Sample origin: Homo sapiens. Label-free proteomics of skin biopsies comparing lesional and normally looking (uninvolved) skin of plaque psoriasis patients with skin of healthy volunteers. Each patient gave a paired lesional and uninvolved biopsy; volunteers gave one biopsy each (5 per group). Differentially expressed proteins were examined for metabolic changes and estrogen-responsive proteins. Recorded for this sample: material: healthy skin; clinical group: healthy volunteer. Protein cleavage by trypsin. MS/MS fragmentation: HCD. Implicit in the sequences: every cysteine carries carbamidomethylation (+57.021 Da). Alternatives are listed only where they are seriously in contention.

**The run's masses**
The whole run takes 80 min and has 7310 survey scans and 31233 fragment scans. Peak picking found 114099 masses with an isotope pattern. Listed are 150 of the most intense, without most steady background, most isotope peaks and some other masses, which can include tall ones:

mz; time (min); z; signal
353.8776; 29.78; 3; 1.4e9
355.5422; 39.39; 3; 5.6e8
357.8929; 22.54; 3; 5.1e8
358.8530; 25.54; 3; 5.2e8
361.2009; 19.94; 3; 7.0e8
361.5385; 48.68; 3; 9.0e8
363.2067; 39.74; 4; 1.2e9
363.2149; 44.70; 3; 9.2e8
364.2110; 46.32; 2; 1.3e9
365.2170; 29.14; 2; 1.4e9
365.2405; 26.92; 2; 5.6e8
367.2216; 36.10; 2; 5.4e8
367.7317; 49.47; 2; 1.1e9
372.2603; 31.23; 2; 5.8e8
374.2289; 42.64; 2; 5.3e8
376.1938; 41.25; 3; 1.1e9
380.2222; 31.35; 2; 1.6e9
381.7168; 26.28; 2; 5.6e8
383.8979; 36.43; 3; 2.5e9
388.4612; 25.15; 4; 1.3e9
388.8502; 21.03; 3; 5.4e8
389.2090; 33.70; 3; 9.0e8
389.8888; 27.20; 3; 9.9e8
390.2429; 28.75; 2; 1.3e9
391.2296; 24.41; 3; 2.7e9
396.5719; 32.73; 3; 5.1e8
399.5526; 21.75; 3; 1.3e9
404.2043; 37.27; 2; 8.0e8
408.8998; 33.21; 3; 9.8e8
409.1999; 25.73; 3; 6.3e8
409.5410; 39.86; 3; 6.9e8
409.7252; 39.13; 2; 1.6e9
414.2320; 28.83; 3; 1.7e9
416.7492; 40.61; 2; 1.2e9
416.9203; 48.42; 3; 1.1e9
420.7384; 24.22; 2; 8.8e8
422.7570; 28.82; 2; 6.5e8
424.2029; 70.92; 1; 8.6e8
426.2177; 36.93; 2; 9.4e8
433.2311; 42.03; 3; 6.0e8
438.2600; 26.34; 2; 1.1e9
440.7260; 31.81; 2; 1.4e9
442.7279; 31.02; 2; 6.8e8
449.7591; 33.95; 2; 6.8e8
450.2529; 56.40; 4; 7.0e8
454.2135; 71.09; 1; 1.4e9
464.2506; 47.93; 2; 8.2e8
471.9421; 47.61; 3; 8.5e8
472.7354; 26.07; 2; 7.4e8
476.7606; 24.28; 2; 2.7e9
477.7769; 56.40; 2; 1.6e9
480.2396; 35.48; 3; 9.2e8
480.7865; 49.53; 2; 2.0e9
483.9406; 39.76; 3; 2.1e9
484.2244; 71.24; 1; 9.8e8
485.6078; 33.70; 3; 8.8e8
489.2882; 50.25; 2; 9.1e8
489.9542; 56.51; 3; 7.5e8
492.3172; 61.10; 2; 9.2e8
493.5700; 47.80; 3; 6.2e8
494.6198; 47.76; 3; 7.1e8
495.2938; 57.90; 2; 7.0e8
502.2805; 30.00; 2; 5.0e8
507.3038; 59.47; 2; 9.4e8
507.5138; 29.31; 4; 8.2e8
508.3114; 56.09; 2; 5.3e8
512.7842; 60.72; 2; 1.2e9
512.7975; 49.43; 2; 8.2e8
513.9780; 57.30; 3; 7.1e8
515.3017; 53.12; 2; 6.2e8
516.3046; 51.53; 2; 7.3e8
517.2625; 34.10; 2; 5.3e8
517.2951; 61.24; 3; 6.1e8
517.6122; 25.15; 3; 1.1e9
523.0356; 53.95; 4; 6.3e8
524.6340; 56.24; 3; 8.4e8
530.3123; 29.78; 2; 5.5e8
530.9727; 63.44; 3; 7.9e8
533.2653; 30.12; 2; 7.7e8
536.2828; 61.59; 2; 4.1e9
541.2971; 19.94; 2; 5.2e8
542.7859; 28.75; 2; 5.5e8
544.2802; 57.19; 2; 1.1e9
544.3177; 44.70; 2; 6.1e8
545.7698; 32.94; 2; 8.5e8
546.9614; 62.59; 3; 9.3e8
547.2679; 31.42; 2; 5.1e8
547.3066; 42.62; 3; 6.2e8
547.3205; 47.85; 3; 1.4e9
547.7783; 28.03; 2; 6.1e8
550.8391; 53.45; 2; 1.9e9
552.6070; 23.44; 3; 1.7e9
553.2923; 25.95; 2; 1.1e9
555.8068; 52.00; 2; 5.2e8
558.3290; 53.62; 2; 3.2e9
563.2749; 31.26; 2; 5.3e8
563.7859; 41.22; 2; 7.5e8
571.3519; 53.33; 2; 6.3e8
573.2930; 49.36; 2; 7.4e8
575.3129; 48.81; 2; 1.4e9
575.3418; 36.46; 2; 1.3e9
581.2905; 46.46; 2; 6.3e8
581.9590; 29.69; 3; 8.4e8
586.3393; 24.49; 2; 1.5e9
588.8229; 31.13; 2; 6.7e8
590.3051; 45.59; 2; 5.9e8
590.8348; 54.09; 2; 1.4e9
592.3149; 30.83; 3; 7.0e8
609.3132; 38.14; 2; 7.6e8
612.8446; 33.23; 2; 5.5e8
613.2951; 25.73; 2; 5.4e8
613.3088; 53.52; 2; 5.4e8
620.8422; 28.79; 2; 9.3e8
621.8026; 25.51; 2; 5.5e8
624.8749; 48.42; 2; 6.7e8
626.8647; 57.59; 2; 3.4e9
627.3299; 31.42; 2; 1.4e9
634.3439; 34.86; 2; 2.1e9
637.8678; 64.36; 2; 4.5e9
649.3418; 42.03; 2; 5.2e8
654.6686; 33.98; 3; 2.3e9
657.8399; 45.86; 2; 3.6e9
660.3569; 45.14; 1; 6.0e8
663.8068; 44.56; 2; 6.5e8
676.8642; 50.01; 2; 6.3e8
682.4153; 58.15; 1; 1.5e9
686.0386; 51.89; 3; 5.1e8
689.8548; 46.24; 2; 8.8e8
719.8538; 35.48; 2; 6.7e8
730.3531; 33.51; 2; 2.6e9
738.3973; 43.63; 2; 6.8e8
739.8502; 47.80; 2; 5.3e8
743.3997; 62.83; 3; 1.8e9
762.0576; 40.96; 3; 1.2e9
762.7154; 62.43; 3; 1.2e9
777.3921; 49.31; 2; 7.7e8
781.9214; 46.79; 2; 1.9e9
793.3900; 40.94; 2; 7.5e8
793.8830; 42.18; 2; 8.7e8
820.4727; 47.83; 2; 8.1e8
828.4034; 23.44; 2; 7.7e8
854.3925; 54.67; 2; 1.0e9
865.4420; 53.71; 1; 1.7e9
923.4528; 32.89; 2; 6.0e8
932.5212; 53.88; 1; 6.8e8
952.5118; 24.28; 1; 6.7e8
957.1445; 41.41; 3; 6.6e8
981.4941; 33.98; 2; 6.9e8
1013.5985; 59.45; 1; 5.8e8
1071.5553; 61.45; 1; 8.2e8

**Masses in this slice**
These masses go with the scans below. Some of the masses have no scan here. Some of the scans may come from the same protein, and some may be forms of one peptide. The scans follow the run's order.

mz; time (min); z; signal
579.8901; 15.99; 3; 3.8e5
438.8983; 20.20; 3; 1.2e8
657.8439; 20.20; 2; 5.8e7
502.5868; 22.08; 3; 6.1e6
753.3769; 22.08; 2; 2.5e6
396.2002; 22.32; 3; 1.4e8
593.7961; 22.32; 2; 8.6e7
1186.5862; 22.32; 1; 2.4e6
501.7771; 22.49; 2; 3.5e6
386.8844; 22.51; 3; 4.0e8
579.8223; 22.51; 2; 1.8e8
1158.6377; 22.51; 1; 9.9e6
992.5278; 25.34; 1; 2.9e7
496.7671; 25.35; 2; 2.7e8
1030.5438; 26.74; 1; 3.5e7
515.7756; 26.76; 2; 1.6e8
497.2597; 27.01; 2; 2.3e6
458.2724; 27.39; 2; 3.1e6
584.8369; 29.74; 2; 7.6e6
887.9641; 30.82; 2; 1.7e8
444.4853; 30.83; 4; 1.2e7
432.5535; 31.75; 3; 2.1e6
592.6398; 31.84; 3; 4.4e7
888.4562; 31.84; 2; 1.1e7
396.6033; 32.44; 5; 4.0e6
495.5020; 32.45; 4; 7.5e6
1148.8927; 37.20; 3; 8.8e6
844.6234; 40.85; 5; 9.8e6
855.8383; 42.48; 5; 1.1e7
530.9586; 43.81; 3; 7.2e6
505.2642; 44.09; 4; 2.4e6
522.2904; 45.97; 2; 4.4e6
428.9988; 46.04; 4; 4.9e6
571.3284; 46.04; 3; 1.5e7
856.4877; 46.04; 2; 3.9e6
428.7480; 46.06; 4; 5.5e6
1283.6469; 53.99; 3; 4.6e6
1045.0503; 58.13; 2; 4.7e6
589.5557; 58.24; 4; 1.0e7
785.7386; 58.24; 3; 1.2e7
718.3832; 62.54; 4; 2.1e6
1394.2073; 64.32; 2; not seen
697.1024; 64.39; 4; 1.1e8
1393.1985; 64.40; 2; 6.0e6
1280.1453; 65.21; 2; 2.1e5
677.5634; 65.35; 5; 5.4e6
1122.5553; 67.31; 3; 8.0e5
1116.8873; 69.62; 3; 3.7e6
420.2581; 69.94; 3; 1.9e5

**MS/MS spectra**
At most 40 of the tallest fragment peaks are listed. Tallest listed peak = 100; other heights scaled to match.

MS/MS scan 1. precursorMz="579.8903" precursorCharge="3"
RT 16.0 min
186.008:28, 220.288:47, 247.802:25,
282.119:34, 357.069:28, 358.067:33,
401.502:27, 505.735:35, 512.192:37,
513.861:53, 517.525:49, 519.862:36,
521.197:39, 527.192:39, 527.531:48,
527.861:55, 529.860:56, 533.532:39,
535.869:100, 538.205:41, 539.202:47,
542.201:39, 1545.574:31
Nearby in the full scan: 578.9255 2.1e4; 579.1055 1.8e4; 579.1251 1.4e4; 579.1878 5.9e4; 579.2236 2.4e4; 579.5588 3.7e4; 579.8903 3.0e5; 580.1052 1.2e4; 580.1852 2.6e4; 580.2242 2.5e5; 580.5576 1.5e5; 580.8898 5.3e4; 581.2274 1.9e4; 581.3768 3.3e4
Explained peaks: -
Putative peptide: no reliable match

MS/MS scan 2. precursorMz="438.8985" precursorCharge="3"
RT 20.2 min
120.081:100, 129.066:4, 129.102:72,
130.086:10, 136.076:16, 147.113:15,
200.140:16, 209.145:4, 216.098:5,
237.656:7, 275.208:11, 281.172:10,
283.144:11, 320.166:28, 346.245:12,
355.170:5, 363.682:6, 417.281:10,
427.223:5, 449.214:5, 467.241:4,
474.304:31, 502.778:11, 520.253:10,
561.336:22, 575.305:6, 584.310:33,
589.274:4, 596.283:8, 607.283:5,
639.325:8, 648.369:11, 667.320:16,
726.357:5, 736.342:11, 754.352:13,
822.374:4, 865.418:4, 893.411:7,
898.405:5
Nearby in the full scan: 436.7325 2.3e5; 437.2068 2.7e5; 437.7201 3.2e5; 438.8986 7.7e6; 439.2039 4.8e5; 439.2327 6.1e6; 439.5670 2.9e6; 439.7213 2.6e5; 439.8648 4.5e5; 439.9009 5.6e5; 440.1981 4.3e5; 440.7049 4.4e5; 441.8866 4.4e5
Explained peaks:
- 120.08: F immonium
- 129.07: internal-GA
- 129.10: y1-H2O
- 130.09: y1-NH3
- 136.08: Y immonium
- 147.11: y1
- 200.14: internal-AK
- 209.15: y4++
- 216.10: internal-SGA
- 237.66: y5++
- 275.21: y2
- 281.17: y6++
- 283.14: a2
- 346.25: y3
- 417.28: y4
- 449.21: internal-YRE
- 467.24: b3
- 474.30: y5
- 502.78: y10++
- 520.25: internal-YREA
- 561.34: y6
- 575.31: y11-H2O++
- 584.31: y11++
- 596.28: b4
- 639.33: a5
- 648.37: y7
- 667.32: b5
- 726.36: a6
- 736.34: b6-H2O
- 754.35: b6
- 898.41: b8
Putative peptide: FYREASSGAAKK
Estimated probability: 99%
Could also be: n/a
From: Collagen alpha-1(VI) chain (COL6A1, P12109)

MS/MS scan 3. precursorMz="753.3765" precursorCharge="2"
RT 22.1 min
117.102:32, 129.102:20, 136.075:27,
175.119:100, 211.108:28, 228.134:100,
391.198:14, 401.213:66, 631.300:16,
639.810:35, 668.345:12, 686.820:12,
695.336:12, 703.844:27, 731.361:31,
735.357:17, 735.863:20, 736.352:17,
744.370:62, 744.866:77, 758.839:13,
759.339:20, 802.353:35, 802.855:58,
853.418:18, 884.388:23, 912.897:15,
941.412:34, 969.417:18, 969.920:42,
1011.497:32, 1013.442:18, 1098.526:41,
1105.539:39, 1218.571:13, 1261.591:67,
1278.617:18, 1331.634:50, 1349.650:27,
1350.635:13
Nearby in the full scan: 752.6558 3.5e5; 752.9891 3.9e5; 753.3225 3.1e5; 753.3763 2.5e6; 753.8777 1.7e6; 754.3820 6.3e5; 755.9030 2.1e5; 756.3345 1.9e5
Explained peaks:
- 136.08: Y immonium
- 175.12: y1
- 211.11: b2-NH3
- 228.13: b2
- 391.20: b3
- 401.21: y3
- 631.30: y11-NH3++
- 639.81: y11++
- 668.35: y5-NH3
- 703.84: y12++
- 744.37: precursor-H2O++
- 744.87: precursor-NH3++
- 853.42: y7-NH3
- 1011.50: y9-NH3
- 1098.53: y10-NH3
- 1105.54: b10
- 1261.59: y11-NH3
- 1278.62: y11
- 1331.63: b12
Putative peptide: VQYSGTGQQRPER
Estimated probability: 90%
Could also be: n/a
From: Collagen alpha-1(VI) chain (COL6A1, P12109)

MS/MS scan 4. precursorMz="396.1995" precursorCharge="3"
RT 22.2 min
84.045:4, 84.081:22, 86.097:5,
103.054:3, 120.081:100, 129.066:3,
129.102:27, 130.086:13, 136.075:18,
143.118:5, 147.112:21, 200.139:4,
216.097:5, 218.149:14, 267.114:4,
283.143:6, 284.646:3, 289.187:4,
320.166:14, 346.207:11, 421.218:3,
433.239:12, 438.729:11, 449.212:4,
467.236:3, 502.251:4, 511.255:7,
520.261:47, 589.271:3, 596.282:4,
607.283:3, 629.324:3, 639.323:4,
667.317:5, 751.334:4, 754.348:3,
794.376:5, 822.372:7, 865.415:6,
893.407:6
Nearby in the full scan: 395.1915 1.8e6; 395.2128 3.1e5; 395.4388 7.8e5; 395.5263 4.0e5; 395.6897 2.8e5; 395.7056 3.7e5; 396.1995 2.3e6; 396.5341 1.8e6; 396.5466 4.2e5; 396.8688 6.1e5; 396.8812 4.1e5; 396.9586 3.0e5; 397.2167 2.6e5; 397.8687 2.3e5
Against scan 2, the neutral mass is about 128.10 Da lighter. Recurring here: scan 2's b3, b4, b5, b6 and y1. Shifted by that mass, divided by the ion's charge: scan 2's y3 to 218.15 (y2 here), y4 to 289.19 (y3 here), y5 to 346.21 (y4 here), y6 to 433.24 (y5 here), y10++ to 438.73 (y9++ here).
Explained peaks:
- 84.05: E-H2O immonium
- 84.08: K-NH3 immonium
- 120.08: F immonium
- 129.07: internal-GA
- 129.10: y1-H2O
- 130.09: y1-NH3
- 136.08: Y immonium
- 147.11: y1
- 200.14: y2-H2O
- 216.10: internal-SGA
- 218.15: y2
- 283.14: a2
- 289.19: y3
- 346.21: y4
- 433.24: y5
- 438.73: y9++
- 449.21: internal-YRE
- 467.24: b3
- 511.26: y10-H2O++
- 520.26: y10++
- 596.28: b4
- 639.32: a5
- 667.32: b5
- 754.35: b6
Putative peptide: FYREASSGAAK
Estimated probability: 99%
Could also be: n/a
From: Collagen alpha-1(VI) chain (COL6A1, P12109)

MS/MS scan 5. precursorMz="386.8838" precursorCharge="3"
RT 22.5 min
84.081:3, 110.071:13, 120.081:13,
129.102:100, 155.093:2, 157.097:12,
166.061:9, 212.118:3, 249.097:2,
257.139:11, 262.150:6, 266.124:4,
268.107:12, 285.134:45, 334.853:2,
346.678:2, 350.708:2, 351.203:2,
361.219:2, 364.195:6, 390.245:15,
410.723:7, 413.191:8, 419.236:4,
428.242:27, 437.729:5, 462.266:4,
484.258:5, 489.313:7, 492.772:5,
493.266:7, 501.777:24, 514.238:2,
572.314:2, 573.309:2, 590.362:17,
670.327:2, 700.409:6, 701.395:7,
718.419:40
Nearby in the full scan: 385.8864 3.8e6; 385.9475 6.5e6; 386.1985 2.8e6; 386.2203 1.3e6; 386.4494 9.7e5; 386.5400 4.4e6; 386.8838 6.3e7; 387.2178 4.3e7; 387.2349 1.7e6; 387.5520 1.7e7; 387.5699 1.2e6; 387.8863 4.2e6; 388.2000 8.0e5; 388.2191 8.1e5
Explained peaks:
- 84.08: K-NH3 immonium
- 110.07: H immonium
- 120.08: F immonium
- 129.10: a2
- 157.10: b2
- 257.14: internal-FH-CO
- 266.12: internal-HQ
- 285.13: internal-FH
- 334.85: y8+++
- 350.71: y6-H2O++
- 351.20: y6-NH3++
- 390.25: y3
- 413.19: internal-FHQ
- 419.24: y7-H2O++
- 428.24: y7++
- 489.31: y4
- 492.77: y8-H2O++
- 493.27: y8-NH3++
- 501.78: y8++
- 514.24: internal-FHQT
- 590.36: y5
- 670.33: b6
- 700.41: y6-H2O
- 701.40: y6-NH3
- 718.42: y6
Putative peptide: GVFHQTVSRK
Estimated probability: 99%
Could also be: n/a
From: Collagen alpha-1(VI) chain (COL6A1, P12109)

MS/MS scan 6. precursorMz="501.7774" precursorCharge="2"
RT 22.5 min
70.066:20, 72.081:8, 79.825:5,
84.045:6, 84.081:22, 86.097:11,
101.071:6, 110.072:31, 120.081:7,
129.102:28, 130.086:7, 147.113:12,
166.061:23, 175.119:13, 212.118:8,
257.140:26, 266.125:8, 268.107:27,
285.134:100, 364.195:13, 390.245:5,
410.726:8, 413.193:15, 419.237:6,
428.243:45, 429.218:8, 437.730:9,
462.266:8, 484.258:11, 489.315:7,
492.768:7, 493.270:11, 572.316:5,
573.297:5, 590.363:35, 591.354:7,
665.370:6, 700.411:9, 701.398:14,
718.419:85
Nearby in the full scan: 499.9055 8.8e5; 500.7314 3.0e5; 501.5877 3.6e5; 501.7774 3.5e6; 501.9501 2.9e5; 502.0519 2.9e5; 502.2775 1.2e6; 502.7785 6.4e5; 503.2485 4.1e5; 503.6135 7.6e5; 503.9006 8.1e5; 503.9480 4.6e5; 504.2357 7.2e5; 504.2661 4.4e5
Relative to scan 5, this peptide measures about 156.09 Da lighter. The two peak together, so the shorter may have broken off the longer in the ion source. Shared peaks include scan 5's y3, y4, y5, y6 and y7++.
Explained peaks:
- 72.08: V immonium
- 84.05: Q-NH3 immonium
- 84.08: K-NH3 immonium
- 101.07: Q immonium
- 110.07: H immonium
- 120.08: F immonium
- 129.10: y1-H2O
- 130.09: y1-NH3
- 147.11: y1
- 257.14: a2
- 266.13: internal-HQ
- 285.13: b2
- 390.25: y3
- 413.19: b3
- 419.24: y7-H2O++
- 428.24: y7++
- 489.32: y4
- 492.77: precursor-H2O++
- 590.36: y5
- 700.41: y6-H2O
- 701.40: y6-NH3
- 718.42: y6
Putative peptide: FHQTVSRK
Estimated probability: 99%
Could also be: n/a
From: Collagen alpha-1(VI) chain (COL6A1, P12109)

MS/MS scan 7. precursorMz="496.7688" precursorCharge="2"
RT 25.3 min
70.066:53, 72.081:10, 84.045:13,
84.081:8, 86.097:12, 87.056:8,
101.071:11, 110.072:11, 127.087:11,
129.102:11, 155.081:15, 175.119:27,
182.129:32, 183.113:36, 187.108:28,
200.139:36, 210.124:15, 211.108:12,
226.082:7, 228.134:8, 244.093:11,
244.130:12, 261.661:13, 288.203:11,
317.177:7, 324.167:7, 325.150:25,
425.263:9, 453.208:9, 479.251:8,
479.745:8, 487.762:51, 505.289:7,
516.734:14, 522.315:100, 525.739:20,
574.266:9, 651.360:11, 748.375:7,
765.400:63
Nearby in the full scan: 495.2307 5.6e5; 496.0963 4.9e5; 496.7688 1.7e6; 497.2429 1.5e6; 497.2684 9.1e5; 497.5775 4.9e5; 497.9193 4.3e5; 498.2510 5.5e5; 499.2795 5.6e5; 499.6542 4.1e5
Explained peaks:
- 70.07: P immonium
- 72.08: V immonium
- 84.05: E-H2O immonium
- 86.10: L/I immonium
- 87.06: N immonium
- 101.07: a1
- 110.07: H immonium
- 175.12: y1
- 200.14: a2
- 210.12: b2-H2O
- 211.11: b2-NH3
- 226.08: internal-NE-H2O
- 228.13: b2
- 244.09: internal-NE
- 261.66: y4++
- 288.20: y2
- 317.18: y5-H2O++
- 324.17: b3-H2O
- 325.15: b3-NH3
- 425.26: y3
- 453.21: b4-H2O
- 487.76: precursor-H2O++
- 505.29: y4-NH3
- 522.32: y4
- 651.36: y5
- 748.38: y6-NH3
- 765.40: y6
Putative peptide: QVNEPHIR
Estimated probability: 99%
Could also be: n/a
From: Collagen alpha-1(VI) chain (COL6A1, P12109)

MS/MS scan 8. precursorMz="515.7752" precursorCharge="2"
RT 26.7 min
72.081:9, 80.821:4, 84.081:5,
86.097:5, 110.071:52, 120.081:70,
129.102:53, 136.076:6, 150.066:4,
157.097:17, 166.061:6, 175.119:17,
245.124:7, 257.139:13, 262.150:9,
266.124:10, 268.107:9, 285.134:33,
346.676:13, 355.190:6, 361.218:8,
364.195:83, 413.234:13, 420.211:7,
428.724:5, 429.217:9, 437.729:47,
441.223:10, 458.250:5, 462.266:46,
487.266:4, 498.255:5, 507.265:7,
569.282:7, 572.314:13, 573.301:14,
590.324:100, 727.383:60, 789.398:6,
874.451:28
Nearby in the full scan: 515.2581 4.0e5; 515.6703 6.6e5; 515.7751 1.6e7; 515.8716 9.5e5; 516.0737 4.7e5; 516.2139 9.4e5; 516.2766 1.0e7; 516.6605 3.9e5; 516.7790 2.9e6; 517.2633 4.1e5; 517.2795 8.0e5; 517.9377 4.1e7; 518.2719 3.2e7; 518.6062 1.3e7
Compared with scan 5, this peptide measures about 128.09 Da lighter. Shared peaks include scan 5's b2. Moved by the same mass, divided by the ion's charge: scan 5's y3 to 262.15 (y2 here), y4 to 361.22 (y3 here), y5 to 462.27 (y4 here), y6 to 590.32 (y5 here), y7++ to 364.20 (y6++ here).
Explained peaks:
- 72.08: V immonium
- 110.07: H immonium
- 120.08: F immonium
- 129.10: a2
- 157.10: b2
- 175.12: y1
- 245.12: y2-NH3
- 257.14: internal-FH-CO
- 262.15: y2
- 266.12: internal-HQ
- 285.13: internal-FH
- 355.19: y6-H2O++
- 361.22: y3
- 364.20: y6++
- 429.22: y7-NH3++
- 437.73: y7++
- 441.22: b4
- 462.27: y4
- 487.27: y8++
- 507.27: precursor-NH3++
- 569.28: b5
- 572.31: y5-H2O
- 573.30: y5-NH3
- 590.32: y5
- 727.38: y6
- 874.45: y7
Putative peptide: GVFHQTVSR
Estimated probability: 99%
Could also be: n/a
From: Collagen alpha-1(VI) chain (COL6A1, P12109)

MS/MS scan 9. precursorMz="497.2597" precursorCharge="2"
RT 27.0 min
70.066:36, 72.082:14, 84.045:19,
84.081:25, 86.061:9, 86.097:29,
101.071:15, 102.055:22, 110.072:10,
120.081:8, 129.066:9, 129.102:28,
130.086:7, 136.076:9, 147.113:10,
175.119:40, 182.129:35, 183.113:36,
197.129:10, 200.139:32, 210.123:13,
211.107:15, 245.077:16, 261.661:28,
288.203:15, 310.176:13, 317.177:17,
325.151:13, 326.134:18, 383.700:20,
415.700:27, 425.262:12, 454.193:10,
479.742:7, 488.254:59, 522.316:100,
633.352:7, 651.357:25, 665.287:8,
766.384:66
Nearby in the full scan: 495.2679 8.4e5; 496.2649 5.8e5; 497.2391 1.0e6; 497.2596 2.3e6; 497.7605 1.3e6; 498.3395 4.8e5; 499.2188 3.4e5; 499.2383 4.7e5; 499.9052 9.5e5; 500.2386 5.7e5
Compared with scan 7, this peptide measures about 0.98 Da heavier. The peaks in common include scan 7's y1, y2, y3, y4, y4++ and y5. Shifted by that mass: scan 7's y6 to 766.38.
Explained peaks:
- 70.07: P immonium
- 72.08: V immonium
- 84.05: E-H2O immonium
- 86.10: L/I immonium
- 101.07: a1
- 102.06: E immonium
- 110.07: H immonium
- 175.12: y1
- 200.14: a2
- 210.12: b2-H2O
- 211.11: b2-NH3
- 245.08: internal-N[+0.9840]E
- 261.66: y4++
- 288.20: y2
- 317.18: y5-H2O++
- 325.15: b3-H2O
- 326.13: b3-NH3
- 383.70: y6++
- 425.26: y3
- 454.19: b4-H2O
- 488.25: precursor-H2O++
- 522.32: y4
- 633.35: y5-H2O
- 651.36: y5
- 766.38: y6
Putative peptide: QVN[+0.9840]EPHIR
Estimated probability: 99%
Could also be: n/a
From: Collagen alpha-1(VI) chain (COL6A1, P12109)

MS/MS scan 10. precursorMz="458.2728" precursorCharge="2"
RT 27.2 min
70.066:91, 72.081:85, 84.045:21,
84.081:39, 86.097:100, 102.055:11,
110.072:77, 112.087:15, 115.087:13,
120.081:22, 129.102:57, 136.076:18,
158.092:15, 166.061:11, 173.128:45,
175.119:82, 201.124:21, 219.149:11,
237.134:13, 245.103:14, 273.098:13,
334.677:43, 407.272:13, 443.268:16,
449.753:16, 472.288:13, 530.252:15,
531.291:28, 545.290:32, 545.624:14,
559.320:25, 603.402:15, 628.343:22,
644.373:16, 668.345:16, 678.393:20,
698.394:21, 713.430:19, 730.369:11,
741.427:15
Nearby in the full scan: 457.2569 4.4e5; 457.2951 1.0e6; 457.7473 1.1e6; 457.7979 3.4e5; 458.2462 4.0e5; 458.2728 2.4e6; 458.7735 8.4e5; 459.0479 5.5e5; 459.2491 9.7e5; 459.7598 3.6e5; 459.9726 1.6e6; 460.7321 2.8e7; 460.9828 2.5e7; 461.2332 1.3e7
Explained peaks:
- 70.07: P immonium
- 86.10: L/I immonium
- 112.09: R-NH3 immonium
- 158.09: y1-NH3
- 173.13: a2
- 175.12: y1
- 201.12: b2
- 472.29: y4
- 559.32: y5
- 628.34: b6
- 698.39: y6-NH3
- 713.43: a7
- 741.43: b7
Putative peptide: SLRSPSIR
Estimated probability: 99%
Could also be: n/a
From: Collagen alpha-1(VI) chain (COL6A1, P12109)

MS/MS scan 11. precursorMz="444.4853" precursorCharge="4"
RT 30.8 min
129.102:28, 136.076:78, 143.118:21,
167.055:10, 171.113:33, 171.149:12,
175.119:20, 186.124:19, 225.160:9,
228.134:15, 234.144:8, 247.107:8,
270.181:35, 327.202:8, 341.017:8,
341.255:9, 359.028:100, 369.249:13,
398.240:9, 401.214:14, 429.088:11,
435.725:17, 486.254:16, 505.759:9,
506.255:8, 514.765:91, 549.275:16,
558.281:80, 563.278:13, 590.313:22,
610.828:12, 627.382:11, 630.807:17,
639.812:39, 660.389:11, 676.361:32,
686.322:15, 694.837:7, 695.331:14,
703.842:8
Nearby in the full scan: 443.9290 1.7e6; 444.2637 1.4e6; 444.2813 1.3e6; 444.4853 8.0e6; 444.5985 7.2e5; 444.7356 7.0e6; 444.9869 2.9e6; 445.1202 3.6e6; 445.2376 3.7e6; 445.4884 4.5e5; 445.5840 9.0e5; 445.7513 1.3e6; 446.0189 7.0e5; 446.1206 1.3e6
Against scan 3, the neutral mass is about 269.17 Da heavier. Recurring here: that scan's y1, y3, y11++ and y12++.
Explained peaks:
- 136.08: Y immonium
- 143.12: a2
- 171.11: b2
- 175.12: y1
- 228.13: internal-VQ
- 270.18: b3
- 327.20: internal-VVQ
- 341.26: a4
- 369.25: b4
- 398.24: internal-AVVQ
- 401.21: y3
- 486.25: y8++
- 505.76: y9-H2O++
- 506.26: y9-NH3++
- 514.77: y9++
- 549.28: y10-H2O++
- 558.28: y10++
- 630.81: y11-H2O++
- 639.81: y11++
- 694.84: y12-H2O++
- 695.33: y12-NH3++
- 703.84: y12++
Putative peptide: VAVVQYSGTGQQRPER
Estimated probability: 99%
Could also be: n/a
From: Collagen alpha-1(VI) chain (COL6A1, P12109)

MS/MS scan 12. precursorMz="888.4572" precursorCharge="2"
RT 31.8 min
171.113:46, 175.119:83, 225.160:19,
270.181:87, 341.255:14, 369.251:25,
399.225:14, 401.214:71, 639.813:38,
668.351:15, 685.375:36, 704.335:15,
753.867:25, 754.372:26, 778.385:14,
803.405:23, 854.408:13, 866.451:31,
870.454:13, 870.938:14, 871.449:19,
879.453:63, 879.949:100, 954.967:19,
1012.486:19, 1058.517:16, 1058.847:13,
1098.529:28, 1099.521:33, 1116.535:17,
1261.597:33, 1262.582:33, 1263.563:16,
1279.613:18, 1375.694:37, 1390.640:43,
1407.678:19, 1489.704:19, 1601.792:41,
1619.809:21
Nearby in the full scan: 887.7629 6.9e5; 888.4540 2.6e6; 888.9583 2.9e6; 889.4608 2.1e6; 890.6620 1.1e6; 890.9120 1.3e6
Compared with scan 11, the neutral mass is about 0.99 Da heavier. Recurring here: scan 11's b2, b3, b4, y1 and y3. Shifted by that mass, divided by the ion's charge: that scan's y12++ to 704.34.
Explained peaks:
- 171.11: b2
- 175.12: y1
- 270.18: b3
- 341.26: a4
- 369.25: b4
- 401.21: y3
- 668.35: y5-NH3
- 685.38: y5
- 704.34: y12++
- 753.87: y13++
- 754.37: y13++ isotope
- 803.41: y14++
- 854.41: y7-NH3
- 871.45: y7
- 879.45: precursor-H2O++
- 879.95: precursor-NH3++
- 1012.49: y9-NH3
- 1098.53: y10-H2O
- 1099.52: y10-NH3
- 1116.54: y10
- 1261.60: y11-H2O
- 1262.58: y11-NH3
- 1279.61: y11
- 1375.69: b13
- 1390.64: y12-NH3
- 1407.68: y12
- 1489.70: y13-NH3
- 1601.79: b15
Putative peptide: VAVVQYSGTGQ[+0.9840]QRPER
Estimated probability: 95%
Could also be: n/a
From: Collagen alpha-1(VI) chain (COL6A1, P12109)

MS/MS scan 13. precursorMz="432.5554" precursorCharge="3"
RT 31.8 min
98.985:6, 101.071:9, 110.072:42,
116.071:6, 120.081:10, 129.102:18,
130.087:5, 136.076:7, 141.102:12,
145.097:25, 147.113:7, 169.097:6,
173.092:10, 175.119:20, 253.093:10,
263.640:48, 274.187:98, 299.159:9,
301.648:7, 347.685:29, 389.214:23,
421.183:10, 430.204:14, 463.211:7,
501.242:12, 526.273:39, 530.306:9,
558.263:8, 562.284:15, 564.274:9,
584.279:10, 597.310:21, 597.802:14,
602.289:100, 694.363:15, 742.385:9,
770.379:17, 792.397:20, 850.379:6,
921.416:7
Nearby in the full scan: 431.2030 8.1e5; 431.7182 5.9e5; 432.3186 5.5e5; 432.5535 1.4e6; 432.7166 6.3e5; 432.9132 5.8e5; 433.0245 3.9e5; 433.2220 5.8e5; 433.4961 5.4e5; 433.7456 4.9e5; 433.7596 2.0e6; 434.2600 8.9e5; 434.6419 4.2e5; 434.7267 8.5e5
Explained peaks:
- 110.07: H immonium
- 141.10: internal-PA-CO
- 145.10: a2
- 169.10: internal-PA
- 173.09: b2
- 175.12: y1
- 253.09: internal-HD
- 263.64: y4++
- 274.19: y2
- 299.16: y5++
- 301.65: b6++
- 347.69: y6++
- 389.21: y3
- 421.18: internal-DPAH
- 430.20: internal-GRTD
- 526.27: y4
- 562.28: y10++
- 584.28: b6-H2O
- 597.31: y5
- 597.80: y11++
- 602.29: b6
- 694.36: y6
- 742.39: a8
- 770.38: b8
Putative peptide: TAGRTDPAHDVR
Estimated probability: 99%
Could also be: n/a
From: Collagen alpha-1(VI) chain (COL6A1, P12109)

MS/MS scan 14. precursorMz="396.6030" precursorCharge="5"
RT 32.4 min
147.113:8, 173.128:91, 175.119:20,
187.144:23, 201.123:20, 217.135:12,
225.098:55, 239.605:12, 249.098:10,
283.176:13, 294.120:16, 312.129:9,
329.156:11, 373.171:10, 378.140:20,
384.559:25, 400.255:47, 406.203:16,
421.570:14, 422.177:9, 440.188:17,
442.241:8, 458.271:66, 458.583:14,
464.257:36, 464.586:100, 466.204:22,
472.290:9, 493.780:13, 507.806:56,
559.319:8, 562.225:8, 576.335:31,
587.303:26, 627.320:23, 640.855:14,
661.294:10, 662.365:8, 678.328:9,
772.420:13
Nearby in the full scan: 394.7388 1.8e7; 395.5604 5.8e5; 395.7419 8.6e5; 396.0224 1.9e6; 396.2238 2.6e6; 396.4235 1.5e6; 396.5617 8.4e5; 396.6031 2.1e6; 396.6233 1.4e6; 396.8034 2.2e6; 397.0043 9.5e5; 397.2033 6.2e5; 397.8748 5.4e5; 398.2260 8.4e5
Against scan 10, this peptide measures about 1063.45 Da heavier. The peaks in common include that scan's y1, y4 and y5.
Explained peaks:
- 175.12: y1
- 225.10: b2
- 294.12: b3-H2O
- 312.13: b3
- 384.56: y10+++
- 422.18: b4-H2O
- 440.19: b4
- 458.27: y8++
- 472.29: y4
- 507.81: y9++
- 559.32: y5
- 576.34: y10++
- 640.86: y11++
Putative peptide: SHSQMQEHVSLRSPSIR
Estimated probability: 99%
Could also be: n/a
From: Collagen alpha-1(VI) chain (COL6A1, P12109)

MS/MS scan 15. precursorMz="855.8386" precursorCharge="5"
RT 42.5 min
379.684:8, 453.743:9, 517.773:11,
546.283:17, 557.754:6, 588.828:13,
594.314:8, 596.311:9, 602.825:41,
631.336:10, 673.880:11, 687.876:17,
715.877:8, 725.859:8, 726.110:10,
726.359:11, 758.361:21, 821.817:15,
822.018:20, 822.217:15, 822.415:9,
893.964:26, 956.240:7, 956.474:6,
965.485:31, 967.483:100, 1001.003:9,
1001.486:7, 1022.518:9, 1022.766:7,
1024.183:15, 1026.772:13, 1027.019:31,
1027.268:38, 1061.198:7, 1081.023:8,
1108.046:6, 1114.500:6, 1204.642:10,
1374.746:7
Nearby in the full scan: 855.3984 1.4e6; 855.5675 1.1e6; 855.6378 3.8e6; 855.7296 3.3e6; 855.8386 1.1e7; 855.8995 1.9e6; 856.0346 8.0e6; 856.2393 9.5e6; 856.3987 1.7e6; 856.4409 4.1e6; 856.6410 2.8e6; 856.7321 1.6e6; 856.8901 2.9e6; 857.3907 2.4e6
Explained peaks: -
Putative peptide: unassigned

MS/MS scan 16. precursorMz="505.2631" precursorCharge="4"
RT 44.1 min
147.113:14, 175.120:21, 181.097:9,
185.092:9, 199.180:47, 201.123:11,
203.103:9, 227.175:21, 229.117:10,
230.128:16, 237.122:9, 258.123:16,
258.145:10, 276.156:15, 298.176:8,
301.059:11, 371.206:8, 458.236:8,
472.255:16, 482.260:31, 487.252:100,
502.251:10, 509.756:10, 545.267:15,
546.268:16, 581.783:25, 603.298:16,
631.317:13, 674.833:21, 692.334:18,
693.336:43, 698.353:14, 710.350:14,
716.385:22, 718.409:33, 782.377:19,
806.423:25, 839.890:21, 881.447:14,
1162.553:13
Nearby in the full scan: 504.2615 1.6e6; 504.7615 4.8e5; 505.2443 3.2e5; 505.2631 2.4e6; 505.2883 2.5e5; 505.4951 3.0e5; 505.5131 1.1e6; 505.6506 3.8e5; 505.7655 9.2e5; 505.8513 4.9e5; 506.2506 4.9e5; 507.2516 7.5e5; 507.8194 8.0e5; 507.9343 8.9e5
Explained peaks:
- 175.12: y1
- 199.18: a2
- 227.18: b2
- 258.15: internal-ASV
- 509.76: y8++
- 581.78: y10++
- 631.32: y11++
- 674.83: y12++
- 710.35: y13++
- 782.38: y15++
- 839.89: y16++
- 881.45: y7
- 1162.55: y10
Putative peptide: ILLDGSASVGSHNFDTTKR
Estimated probability: 99%
Could also be: n/a
From: Collagen alpha-1(VI) chain (COL6A1, P12109)

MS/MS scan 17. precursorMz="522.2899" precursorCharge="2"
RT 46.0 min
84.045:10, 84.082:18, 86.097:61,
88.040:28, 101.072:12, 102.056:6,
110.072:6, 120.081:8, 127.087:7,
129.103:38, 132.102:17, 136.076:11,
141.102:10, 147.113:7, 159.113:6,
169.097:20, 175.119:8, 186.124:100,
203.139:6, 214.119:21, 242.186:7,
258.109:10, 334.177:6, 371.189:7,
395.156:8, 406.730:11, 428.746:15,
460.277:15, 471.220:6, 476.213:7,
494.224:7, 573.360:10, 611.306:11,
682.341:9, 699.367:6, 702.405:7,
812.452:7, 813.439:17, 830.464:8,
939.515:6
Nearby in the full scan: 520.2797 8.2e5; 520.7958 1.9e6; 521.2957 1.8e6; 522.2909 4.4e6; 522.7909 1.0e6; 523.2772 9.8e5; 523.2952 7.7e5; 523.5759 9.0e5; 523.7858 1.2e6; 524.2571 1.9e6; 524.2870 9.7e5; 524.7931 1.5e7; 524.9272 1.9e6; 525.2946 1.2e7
Explained peaks:
- 84.05: E-H2O immonium
- 84.08: K-NH3 immonium
- 86.10: L/I immonium
- 101.07: Q immonium
- 102.06: E immonium
- 132.10: y1
- 186.12: a2
- 203.14: y2
- 214.12: b2
- 242.19: internal-LK
- 258.11: internal-QE
- 406.73: y7-H2O++
- 460.28: y4
- 471.22: b4
- 573.36: y5
- 702.41: y6
- 812.45: y7-H2O
- 813.44: y7-NH3
- 830.46: y7
Putative peptide: NVQELKEAI
Estimated probability: 99%
Could also be: n/a
From: Collagen alpha-1(VI) chain (COL6A1, P12109)

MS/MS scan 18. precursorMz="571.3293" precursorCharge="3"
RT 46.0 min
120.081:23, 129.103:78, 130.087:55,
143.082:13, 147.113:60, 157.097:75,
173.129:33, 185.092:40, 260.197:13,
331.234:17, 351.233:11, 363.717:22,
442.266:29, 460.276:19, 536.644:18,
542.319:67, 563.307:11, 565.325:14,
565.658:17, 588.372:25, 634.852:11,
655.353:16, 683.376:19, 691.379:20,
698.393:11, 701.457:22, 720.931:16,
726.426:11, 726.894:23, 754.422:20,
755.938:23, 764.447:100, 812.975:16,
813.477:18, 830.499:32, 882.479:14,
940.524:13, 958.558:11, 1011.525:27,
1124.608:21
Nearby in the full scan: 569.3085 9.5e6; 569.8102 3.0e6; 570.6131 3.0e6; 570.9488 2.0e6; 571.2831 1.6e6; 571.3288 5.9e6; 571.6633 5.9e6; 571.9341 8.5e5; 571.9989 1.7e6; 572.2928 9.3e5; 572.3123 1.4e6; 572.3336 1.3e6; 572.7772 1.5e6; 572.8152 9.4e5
Explained peaks:
- 129.10: y1-H2O
- 130.09: y1-NH3
- 147.11: y1
- 157.10: a2
- 185.09: b2
- 260.20: y2
- 331.23: y3
- 351.23: y6++
- 442.27: y4-H2O
- 460.28: y4
- 542.32: y14+++
- 565.33: precursor-H2O+++
- 565.66: precursor-NH3+++
- 588.37: y5
- 655.35: b6
- 691.38: b12++
- 701.46: y6
- 720.93: y12++
- 726.43: a7
- 726.89: b13++
- 754.42: b7
- 755.94: y13-NH3++
- 764.45: y13++
- 812.98: y14++
- 813.48: y7-NH3
- 830.50: y7
- 882.48: b8
- 958.56: y8
- 1011.53: b9
- 1124.61: b10
Putative peptide: SPSIRNVQELKEAIK
Estimated probability: 99%
Could also be: n/a
From: Collagen alpha-1(VI) chain (COL6A1, P12109)

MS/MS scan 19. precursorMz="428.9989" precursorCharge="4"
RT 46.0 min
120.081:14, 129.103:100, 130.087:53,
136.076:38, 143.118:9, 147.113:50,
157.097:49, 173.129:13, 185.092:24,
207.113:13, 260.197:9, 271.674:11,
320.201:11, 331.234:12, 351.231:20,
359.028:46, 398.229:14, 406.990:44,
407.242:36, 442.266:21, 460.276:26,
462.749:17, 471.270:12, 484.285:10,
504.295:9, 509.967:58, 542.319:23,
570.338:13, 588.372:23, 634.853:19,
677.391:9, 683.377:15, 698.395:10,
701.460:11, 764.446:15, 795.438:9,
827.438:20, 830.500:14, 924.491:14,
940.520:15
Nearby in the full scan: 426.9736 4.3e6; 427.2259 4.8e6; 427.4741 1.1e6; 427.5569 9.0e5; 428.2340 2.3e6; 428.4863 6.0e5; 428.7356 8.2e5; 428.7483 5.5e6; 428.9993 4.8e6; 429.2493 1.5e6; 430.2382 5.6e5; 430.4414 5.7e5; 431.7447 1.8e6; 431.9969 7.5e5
Explained peaks:
- 129.10: y1-H2O
- 130.09: y1-NH3
- 147.11: y1
- 157.10: a2
- 185.09: b2
- 260.20: y2
- 331.23: y3
- 351.23: y6++
- 406.99: y14++++
- 407.24: y7-NH3++
- 442.27: y4-H2O
- 460.28: y4
- 471.27: y8-NH3++
- 509.97: y13+++
- 542.32: y14+++
- 588.37: y5
- 701.46: y6
- 764.45: y13++
- 830.50: y7
Putative peptide: SPSIRNVQELKEAIK as its M+1 isotope
Estimated probability: 99%
Could also be: n/a
From: Collagen alpha-1(VI) chain (COL6A1, P12109)

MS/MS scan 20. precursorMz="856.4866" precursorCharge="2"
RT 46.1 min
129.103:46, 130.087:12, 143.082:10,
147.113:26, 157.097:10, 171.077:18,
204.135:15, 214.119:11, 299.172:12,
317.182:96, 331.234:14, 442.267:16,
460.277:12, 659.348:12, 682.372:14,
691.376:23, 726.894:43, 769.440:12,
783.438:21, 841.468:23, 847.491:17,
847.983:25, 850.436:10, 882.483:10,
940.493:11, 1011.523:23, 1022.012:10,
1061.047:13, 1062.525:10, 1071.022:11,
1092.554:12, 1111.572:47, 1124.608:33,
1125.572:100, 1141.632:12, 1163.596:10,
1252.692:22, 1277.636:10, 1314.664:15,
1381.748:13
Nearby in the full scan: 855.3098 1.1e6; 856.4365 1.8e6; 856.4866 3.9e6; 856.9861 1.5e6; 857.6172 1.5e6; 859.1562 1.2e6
The same neutral mass as scan 18, at another charge and at about the same time. The peaks in common include that scan's b8, b9, b10, b12++, b13++, y1, y3 and y4.
Explained peaks:
- 129.10: y1-H2O
- 130.09: y1-NH3
- 147.11: y1
- 157.10: a2
- 331.23: y3
- 442.27: y4-H2O
- 460.28: y4
- 682.37: b12-H2O++
- 691.38: b12++
- 726.89: b13++
- 783.44: b14++
- 847.49: precursor-H2O++
- 847.98: precursor-NH3++
- 882.48: b8
- 1011.52: b9
- 1124.61: b10
- 1252.69: b11
- 1381.75: b12
Putative peptide: SPSIRNVQELKEAIK
Estimated probability: 99%
Could also be: n/a
From: Collagen alpha-1(VI) chain (COL6A1, P12109)

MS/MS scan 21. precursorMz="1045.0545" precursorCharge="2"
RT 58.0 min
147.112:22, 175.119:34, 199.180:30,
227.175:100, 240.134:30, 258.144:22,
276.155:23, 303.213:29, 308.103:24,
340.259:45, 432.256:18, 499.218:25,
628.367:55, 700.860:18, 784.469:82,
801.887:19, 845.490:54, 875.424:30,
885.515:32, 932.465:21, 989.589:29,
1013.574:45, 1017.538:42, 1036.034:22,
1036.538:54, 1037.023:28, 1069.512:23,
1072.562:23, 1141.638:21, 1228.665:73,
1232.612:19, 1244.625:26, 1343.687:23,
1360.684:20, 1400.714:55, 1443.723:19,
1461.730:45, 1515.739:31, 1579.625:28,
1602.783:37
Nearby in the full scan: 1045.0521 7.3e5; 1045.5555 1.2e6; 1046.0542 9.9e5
Explained peaks: -
Putative peptide: unknown

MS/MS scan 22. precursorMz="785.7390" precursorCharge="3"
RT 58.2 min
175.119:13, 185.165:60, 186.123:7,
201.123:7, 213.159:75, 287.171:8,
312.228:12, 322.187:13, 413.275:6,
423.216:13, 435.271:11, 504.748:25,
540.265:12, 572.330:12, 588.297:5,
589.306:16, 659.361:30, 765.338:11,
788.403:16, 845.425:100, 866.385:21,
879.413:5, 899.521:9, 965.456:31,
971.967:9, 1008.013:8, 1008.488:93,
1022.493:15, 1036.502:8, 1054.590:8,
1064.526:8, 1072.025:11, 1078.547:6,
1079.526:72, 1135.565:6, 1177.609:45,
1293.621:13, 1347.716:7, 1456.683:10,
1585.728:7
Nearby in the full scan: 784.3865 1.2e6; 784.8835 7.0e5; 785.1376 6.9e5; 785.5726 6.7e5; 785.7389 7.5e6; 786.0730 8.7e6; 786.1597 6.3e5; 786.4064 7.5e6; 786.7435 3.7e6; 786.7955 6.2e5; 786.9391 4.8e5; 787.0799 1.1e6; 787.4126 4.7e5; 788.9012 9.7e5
Explained peaks:
- 175.12: y1
- 185.17: a2
- 186.12: internal-GK
- 201.12: internal-VT
- 213.16: b2
- 287.17: internal-TGK
- 312.23: b3
- 322.19: y2
- 413.28: b4
- 423.22: y7++
- 435.27: y3
- 504.75: y8++
- 540.27: y9++
- 572.33: y4
- 589.31: b11++
- 659.36: y5
- 788.40: y6
- 845.43: y7
- 879.41: y15++
- 899.52: b9
- 971.97: y17++
- 1008.49: y8
- 1022.49: y18++
- 1072.03: y19++
- 1079.53: y9
- 1177.61: b11
- 1293.62: y11
- 1347.72: b13
- 1456.68: y12
- 1585.73: y13
Putative peptide: VLVTGKTAEYDVAYGESHLFR
Estimated probability: 99%
Could also be: n/a
From: Collagen alpha-1(VI) chain (COL6A1, P12109)

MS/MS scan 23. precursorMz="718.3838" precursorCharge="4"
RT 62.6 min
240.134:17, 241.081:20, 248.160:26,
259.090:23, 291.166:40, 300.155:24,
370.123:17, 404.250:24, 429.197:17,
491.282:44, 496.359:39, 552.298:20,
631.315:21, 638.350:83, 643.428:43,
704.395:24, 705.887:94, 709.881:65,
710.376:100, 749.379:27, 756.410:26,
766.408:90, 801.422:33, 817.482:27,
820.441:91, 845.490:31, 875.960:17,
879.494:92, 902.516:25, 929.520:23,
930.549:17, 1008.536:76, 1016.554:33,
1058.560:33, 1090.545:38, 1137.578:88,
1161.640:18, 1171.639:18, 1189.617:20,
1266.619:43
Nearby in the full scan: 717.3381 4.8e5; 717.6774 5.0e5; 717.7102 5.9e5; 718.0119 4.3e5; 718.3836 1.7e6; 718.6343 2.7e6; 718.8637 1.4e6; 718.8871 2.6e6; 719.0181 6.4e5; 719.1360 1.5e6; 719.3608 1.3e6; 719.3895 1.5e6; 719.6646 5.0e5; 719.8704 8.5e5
Explained peaks:
- 240.13: internal-PAA
- 496.36: b4
- 552.30: b10++
- 631.32: y5
- 643.43: b5
- 705.89: y13++
- 756.41: y14++
- 801.42: y7
- 820.44: y16++
- 845.49: b7
- 875.96: y17-NH3++
- 902.52: b8
- 929.52: y8
- 1016.55: b9
- 1058.56: y9
- 1171.64: y10
Putative peptide: RLLLFSDGNSQGATPAAIEKAVQEAQR
Estimated probability: 99%
Could also be: n/a
From: Collagen alpha-1(VI) chain (COL6A1, P12109)

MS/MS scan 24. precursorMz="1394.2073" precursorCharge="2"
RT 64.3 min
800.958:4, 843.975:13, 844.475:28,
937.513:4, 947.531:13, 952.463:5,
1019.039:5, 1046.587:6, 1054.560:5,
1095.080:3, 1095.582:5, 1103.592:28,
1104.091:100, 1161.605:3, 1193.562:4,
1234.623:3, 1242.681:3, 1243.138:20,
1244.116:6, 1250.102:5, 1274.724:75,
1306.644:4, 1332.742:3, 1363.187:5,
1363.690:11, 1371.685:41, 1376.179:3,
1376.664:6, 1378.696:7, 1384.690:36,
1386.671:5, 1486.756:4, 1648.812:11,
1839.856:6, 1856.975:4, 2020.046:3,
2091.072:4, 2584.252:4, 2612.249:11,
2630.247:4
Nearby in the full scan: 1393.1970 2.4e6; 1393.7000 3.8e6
Explained peaks:
- 800.96: y13++
- 844.48: y14++
- 937.51: y16++
- 1019.04: y17++
- 1054.56: y18++
- 1095.08: y19-H2O++
- 1095.58: y19-NH3++
- 1104.09: y19++
- 1161.61: y20++
- 1193.56: b21++
- 1234.62: y21-NH3++
- 1243.14: y21++
- 1250.10: b22++
- 1306.64: b23++
- 1332.74: y11-H2O
- 1384.69: precursor-H2O++
- 1856.98: y16-NH3
- 2020.05: y17-NH3
- 2091.07: y18-NH3
Putative peptide: TAEYDVAYGESHLFRVPSYQ[+0.9840]ALLR as its M+1 isotope
Estimated probability: 80%
Could also be: TAEYDVAYGESHLFRVPSYQALLR as its M+2 isotope 10%
From: Collagen alpha-1(VI) chain (COL6A1, P12109)

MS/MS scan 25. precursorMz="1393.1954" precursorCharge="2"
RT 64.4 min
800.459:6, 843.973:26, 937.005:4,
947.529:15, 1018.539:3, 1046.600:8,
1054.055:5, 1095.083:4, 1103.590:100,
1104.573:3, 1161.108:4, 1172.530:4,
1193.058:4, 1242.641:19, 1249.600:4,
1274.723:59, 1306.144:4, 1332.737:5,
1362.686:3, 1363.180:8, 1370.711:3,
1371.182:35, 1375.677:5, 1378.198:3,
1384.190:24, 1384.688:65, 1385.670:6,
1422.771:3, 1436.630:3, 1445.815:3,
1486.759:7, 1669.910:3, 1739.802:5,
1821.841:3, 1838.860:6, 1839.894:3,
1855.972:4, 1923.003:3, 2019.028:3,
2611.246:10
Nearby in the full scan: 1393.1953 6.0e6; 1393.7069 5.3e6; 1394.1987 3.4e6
Explained peaks:
- 800.46: y13++
- 843.97: y14++
- 937.01: y16++
- 947.53: y8
- 1018.54: y17++
- 1046.60: y9
- 1054.06: y18++
- 1095.08: y19-NH3++
- 1103.59: y19++
- 1161.11: y20++
- 1193.06: b21++
- 1242.64: y21++
- 1249.60: b22++
- 1306.14: b23++
- 1332.74: y11-NH3
- 1384.19: precursor-H2O++
- 1384.69: precursor-NH3++
- 1436.63: b13
- 1445.82: y12-NH3
- 1669.91: y14-NH3
- 1739.80: b15
- 1821.84: b16-NH3
- 1838.86: b16
- 1855.97: y16-NH3
- 2019.03: y17-NH3
Putative peptide: TAEYDVAYGESHLFRVPSYQALLR
Estimated probability: 99%
Could also be: n/a
From: Collagen alpha-1(VI) chain (COL6A1, P12109)

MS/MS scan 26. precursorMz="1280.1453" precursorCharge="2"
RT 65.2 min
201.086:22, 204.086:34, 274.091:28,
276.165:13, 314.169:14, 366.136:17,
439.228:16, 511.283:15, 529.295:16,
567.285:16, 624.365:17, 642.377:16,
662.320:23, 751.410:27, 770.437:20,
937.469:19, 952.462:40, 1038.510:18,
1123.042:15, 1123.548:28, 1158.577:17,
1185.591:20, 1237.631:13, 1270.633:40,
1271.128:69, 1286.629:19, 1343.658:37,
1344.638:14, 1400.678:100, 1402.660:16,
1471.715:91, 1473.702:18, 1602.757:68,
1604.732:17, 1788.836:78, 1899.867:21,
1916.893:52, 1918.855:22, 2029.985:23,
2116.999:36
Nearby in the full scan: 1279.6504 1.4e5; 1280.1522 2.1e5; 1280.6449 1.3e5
Explained peaks:
- 201.09: b2
- 276.17: y2
- 314.17: b3
- 439.23: y3
- 511.28: b5-H2O
- 529.30: b5
- 567.29: y4
- 624.37: b6-H2O
- 642.38: b6
- 751.41: y6
- 770.44: b7
- 937.47: y8
- 1038.51: y9
- 1123.04: y20++
- 1123.55: y20++ isotope
- 1158.58: b10
- 1185.59: y10
- 1270.63: precursor-H2O++
- 1271.13: precursor-NH3++
- 1286.63: y11
- 1343.66: y12
- 1400.68: y13
- 1471.72: y14
- 1602.76: y15
- 1788.84: y16
- 1899.87: y17-NH3
- 1916.89: y17
- 2029.99: y18
- 2117.00: y19
Putative peptide: EAIKSLQWMAGGTFTGEALQYTR as its M+1 isotope
Estimated probability: 99%
Could also be: n/a
From: Collagen alpha-1(VI) chain (COL6A1, P12109)

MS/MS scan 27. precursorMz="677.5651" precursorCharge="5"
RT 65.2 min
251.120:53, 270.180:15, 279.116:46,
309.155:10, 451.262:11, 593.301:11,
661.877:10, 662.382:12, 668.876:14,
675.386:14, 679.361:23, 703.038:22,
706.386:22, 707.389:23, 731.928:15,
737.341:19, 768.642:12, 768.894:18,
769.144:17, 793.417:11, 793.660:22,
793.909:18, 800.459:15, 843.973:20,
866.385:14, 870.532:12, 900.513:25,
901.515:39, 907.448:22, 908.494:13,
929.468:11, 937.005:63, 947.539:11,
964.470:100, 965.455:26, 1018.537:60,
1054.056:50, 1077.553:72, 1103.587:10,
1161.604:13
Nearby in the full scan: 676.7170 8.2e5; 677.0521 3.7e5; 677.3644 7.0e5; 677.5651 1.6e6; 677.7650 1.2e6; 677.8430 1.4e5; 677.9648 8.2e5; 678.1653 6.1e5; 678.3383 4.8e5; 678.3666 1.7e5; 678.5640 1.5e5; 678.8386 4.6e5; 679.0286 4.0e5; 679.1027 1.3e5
Explained peaks:
- 675.39: y11++
- 679.36: y17+++
- 703.04: y18+++
- 731.93: y12++
- 800.46: y13++
- 843.97: y14++
- 908.49: y15++
- 937.01: y16++
- 1018.54: y17++
- 1054.06: y18++
- 1103.59: y19++
Putative peptide: VLVTGKTAEYDVAYGESHLFRVPSYQALLR as its M+1 isotope
Estimated probability: 90%
Could also be: n/a
From: Collagen alpha-1(VI) chain (COL6A1, P12109)

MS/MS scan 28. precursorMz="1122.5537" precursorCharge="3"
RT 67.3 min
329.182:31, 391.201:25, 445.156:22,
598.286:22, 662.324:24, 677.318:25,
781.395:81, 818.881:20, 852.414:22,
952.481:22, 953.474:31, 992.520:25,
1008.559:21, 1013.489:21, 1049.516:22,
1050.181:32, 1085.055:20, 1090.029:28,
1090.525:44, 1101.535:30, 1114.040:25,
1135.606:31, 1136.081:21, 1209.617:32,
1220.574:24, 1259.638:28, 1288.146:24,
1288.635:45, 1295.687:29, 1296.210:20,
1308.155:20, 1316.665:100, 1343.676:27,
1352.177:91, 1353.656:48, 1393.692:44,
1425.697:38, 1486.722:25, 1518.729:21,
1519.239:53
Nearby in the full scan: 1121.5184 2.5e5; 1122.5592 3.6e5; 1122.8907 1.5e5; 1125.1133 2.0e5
Explained peaks:
- 329.18: b3
- 391.20: y7++
- 781.40: y7
- 1085.06: y19++
- 1259.64: y22++
- 1288.15: y23++
- 1308.16: y24-NH3++
- 1316.67: y24++
- 1352.18: y25++
- 1393.69: y26-CH4SO++
- 1425.70: y26++
- 1518.73: y27++
- 1519.24: y27++ isotope
Putative peptide: SLQWM[+15.9949]AGGTFTGEALQYTRDQLLPPSPNNR as its M+1 isotope
Estimated probability: 90%
Could also be: n/a
From: Collagen alpha-1(VI) chain (COL6A1, P12109)

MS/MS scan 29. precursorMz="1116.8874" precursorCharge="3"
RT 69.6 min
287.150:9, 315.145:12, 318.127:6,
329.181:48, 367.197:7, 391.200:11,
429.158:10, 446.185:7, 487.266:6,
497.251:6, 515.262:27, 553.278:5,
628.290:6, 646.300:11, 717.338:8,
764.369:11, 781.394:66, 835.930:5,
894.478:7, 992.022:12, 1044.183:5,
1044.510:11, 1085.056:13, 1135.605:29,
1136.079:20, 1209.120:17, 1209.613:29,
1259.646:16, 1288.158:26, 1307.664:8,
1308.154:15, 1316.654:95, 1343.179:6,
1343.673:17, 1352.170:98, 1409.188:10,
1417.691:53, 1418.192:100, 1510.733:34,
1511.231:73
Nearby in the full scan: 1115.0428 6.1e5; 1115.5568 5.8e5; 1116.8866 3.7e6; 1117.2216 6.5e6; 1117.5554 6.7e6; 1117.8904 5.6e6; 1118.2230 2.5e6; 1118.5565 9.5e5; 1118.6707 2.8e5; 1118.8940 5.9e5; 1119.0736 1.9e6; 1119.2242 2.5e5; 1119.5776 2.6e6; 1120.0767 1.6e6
Explained peaks:
- 287.15: internal-QW-CO
- 315.15: internal-QW
- 318.13: internal-WM
- 329.18: b3
- 391.20: y7++
- 446.19: internal-QWM
- 487.27: a4
- 497.25: b4-H2O
- 515.26: b4
- 628.29: b5-H2O
- 646.30: b5
- 717.34: b6
- 764.37: y7-NH3
- 781.39: y7
- 835.93: y14++
- 894.48: y8
- 992.02: y17++
- 1085.06: y19++
- 1135.61: y10
- 1209.12: y21++
- 1209.61: y21++ isotope
- 1259.65: y22++
- 1288.16: y23++
- 1307.66: y24-H2O++
- 1308.15: y24-NH3++
- 1316.65: y24++
- 1343.18: y25-H2O++
- 1343.67: y25-NH3++
- 1352.17: y25++
- 1409.19: y26-NH3++
- 1417.69: y26++
- 1418.19: y26++ isotope
- 1510.73: y27++
- 1511.23: y27++ isotope
Putative peptide: SLQWMAGGTFTGEALQYTRDQLLPPSPNNR
Estimated probability: 90%
Could also be: n/a
From: Collagen alpha-1(VI) chain (COL6A1, P12109)

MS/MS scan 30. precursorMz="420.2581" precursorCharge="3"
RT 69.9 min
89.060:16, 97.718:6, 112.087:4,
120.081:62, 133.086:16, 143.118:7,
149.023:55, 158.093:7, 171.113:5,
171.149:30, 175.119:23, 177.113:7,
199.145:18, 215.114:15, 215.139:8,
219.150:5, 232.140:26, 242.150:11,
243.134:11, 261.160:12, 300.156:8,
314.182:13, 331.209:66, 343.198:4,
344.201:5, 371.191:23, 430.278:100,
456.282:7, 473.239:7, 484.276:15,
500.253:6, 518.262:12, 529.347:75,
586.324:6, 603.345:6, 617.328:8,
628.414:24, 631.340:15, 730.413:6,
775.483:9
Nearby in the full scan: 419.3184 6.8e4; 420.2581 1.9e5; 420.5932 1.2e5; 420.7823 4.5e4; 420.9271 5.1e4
Explained peaks:
- 112.09: R-NH3 immonium
- 120.08: F immonium
- 143.12: internal-GI-CO
- 158.09: y1-NH3
- 171.11: internal-GI
- 171.15: internal-VV-CO
- 175.12: y1
- 199.15: internal-VV
- 215.11: y2-NH3
- 215.14: internal-IE-CO
- 232.14: y2
- 242.15: b3
- 243.13: internal-IE
- 261.16: internal-IF
- 300.16: internal-GIE
- 314.18: y3-NH3
- 331.21: y3
- 343.20: a4
- 371.19: b4
- 430.28: y4
- 456.28: a5
- 484.28: b5
- 529.35: y5
- 628.41: y6
- 631.34: b6
- 730.41: b7
- 775.48: y7
Putative peptide: AGIEIFVVVVGR
Estimated probability: 90%
Could also be: n/a
From: Collagen alpha-1(VI) chain (COL6A1, P12109)

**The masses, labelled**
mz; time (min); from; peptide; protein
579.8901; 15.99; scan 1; unknown; -
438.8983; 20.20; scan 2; FYREASSGAAKK; COL6A1
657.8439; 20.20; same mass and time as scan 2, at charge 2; FYREASSGAAKK; COL6A1
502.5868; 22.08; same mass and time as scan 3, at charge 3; VQYSGTGQQRPER; COL6A1
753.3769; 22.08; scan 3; VQYSGTGQQRPER; COL6A1
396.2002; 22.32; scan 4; FYREASSGAAK; COL6A1
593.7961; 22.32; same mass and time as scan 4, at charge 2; FYREASSGAAK; COL6A1
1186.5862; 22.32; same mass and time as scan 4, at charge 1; FYREASSGAAK; COL6A1
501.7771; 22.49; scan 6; FHQTVSRK; COL6A1
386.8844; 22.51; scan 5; GVFHQTVSRK; COL6A1
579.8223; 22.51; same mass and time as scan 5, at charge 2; GVFHQTVSRK; COL6A1
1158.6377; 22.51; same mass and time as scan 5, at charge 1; GVFHQTVSRK; COL6A1
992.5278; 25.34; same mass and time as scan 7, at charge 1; QVNEPHIR; COL6A1
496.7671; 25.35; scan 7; QVNEPHIR; COL6A1
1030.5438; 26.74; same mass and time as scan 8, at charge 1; GVFHQTVSR; COL6A1
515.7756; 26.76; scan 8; GVFHQTVSR; COL6A1
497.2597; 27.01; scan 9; QVN[+0.9840]EPHIR; COL6A1
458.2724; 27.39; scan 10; SLRSPSIR; COL6A1
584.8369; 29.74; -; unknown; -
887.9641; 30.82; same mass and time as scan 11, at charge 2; VAVVQYSGTGQQRPER; COL6A1
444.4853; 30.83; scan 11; VAVVQYSGTGQQRPER; COL6A1
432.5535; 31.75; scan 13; TAGRTDPAHDVR; COL6A1
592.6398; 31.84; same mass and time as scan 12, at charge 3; VAVVQYSGTGQ[+0.9840]QRPER; COL6A1
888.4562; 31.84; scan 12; VAVVQYSGTGQ[+0.9840]QRPER; COL6A1
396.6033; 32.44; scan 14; SHSQMQEHVSLRSPSIR; COL6A1
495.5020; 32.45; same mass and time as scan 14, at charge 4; SHSQMQEHVSLRSPSIR; COL6A1
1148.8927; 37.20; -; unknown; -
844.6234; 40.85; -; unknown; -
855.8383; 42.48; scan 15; unknown; -
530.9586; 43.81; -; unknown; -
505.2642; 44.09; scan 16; ILLDGSASVGSHNFDTTKR; COL6A1
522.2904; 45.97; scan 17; NVQELKEAI; COL6A1
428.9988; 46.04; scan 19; SPSIRNVQELKEAIK as its M+1 isotope; COL6A1
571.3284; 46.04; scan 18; SPSIRNVQELKEAIK; COL6A1
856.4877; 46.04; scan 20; SPSIRNVQELKEAIK; COL6A1
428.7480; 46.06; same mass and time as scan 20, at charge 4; SPSIRNVQELKEAIK; COL6A1
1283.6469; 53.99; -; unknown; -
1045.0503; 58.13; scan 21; unknown; -
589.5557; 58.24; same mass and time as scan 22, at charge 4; VLVTGKTAEYDVAYGESHLFR; COL6A1
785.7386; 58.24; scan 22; VLVTGKTAEYDVAYGESHLFR; COL6A1
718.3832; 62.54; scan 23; RLLLFSDGNSQGATPAAIEKAVQEAQR; COL6A1
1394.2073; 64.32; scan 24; TAEYDVAYGESHLFRVPSYQ[+0.9840]ALLR as its M+1 isotope (uncertain); COL6A1
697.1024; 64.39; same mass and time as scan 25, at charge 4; TAEYDVAYGESHLFRVPSYQALLR; COL6A1
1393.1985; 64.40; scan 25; TAEYDVAYGESHLFRVPSYQALLR; COL6A1
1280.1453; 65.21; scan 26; EAIKSLQWMAGGTFTGEALQYTR as its M+1 isotope; COL6A1
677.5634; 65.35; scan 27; VLVTGKTAEYDVAYGESHLFRVPSYQALLR as its M+1 isotope; COL6A1
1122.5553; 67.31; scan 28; SLQWM[+15.9949]AGGTFTGEALQYTRDQLLPPSPNNR as its M+1 isotope; COL6A1
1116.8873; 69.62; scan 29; SLQWMAGGTFTGEALQYTRDQLLPPSPNNR; COL6A1
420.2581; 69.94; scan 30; AGIEIFVVVVGR; COL6A1

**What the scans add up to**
- Scans 2, 3, 4, 5, 6, 7, 8, 9, 10, 11, 12, 13, 14, 16, 17, 18, 19, 20, 22, 23, 24, 25, 26, 27, 28, 29 and 30: 21 peptides of Collagen alpha-1(VI) chain (COL6A1, P12109). These scans cover residues 666-722, 832-850, 861-888 and 926-1024 of its 1028 residues.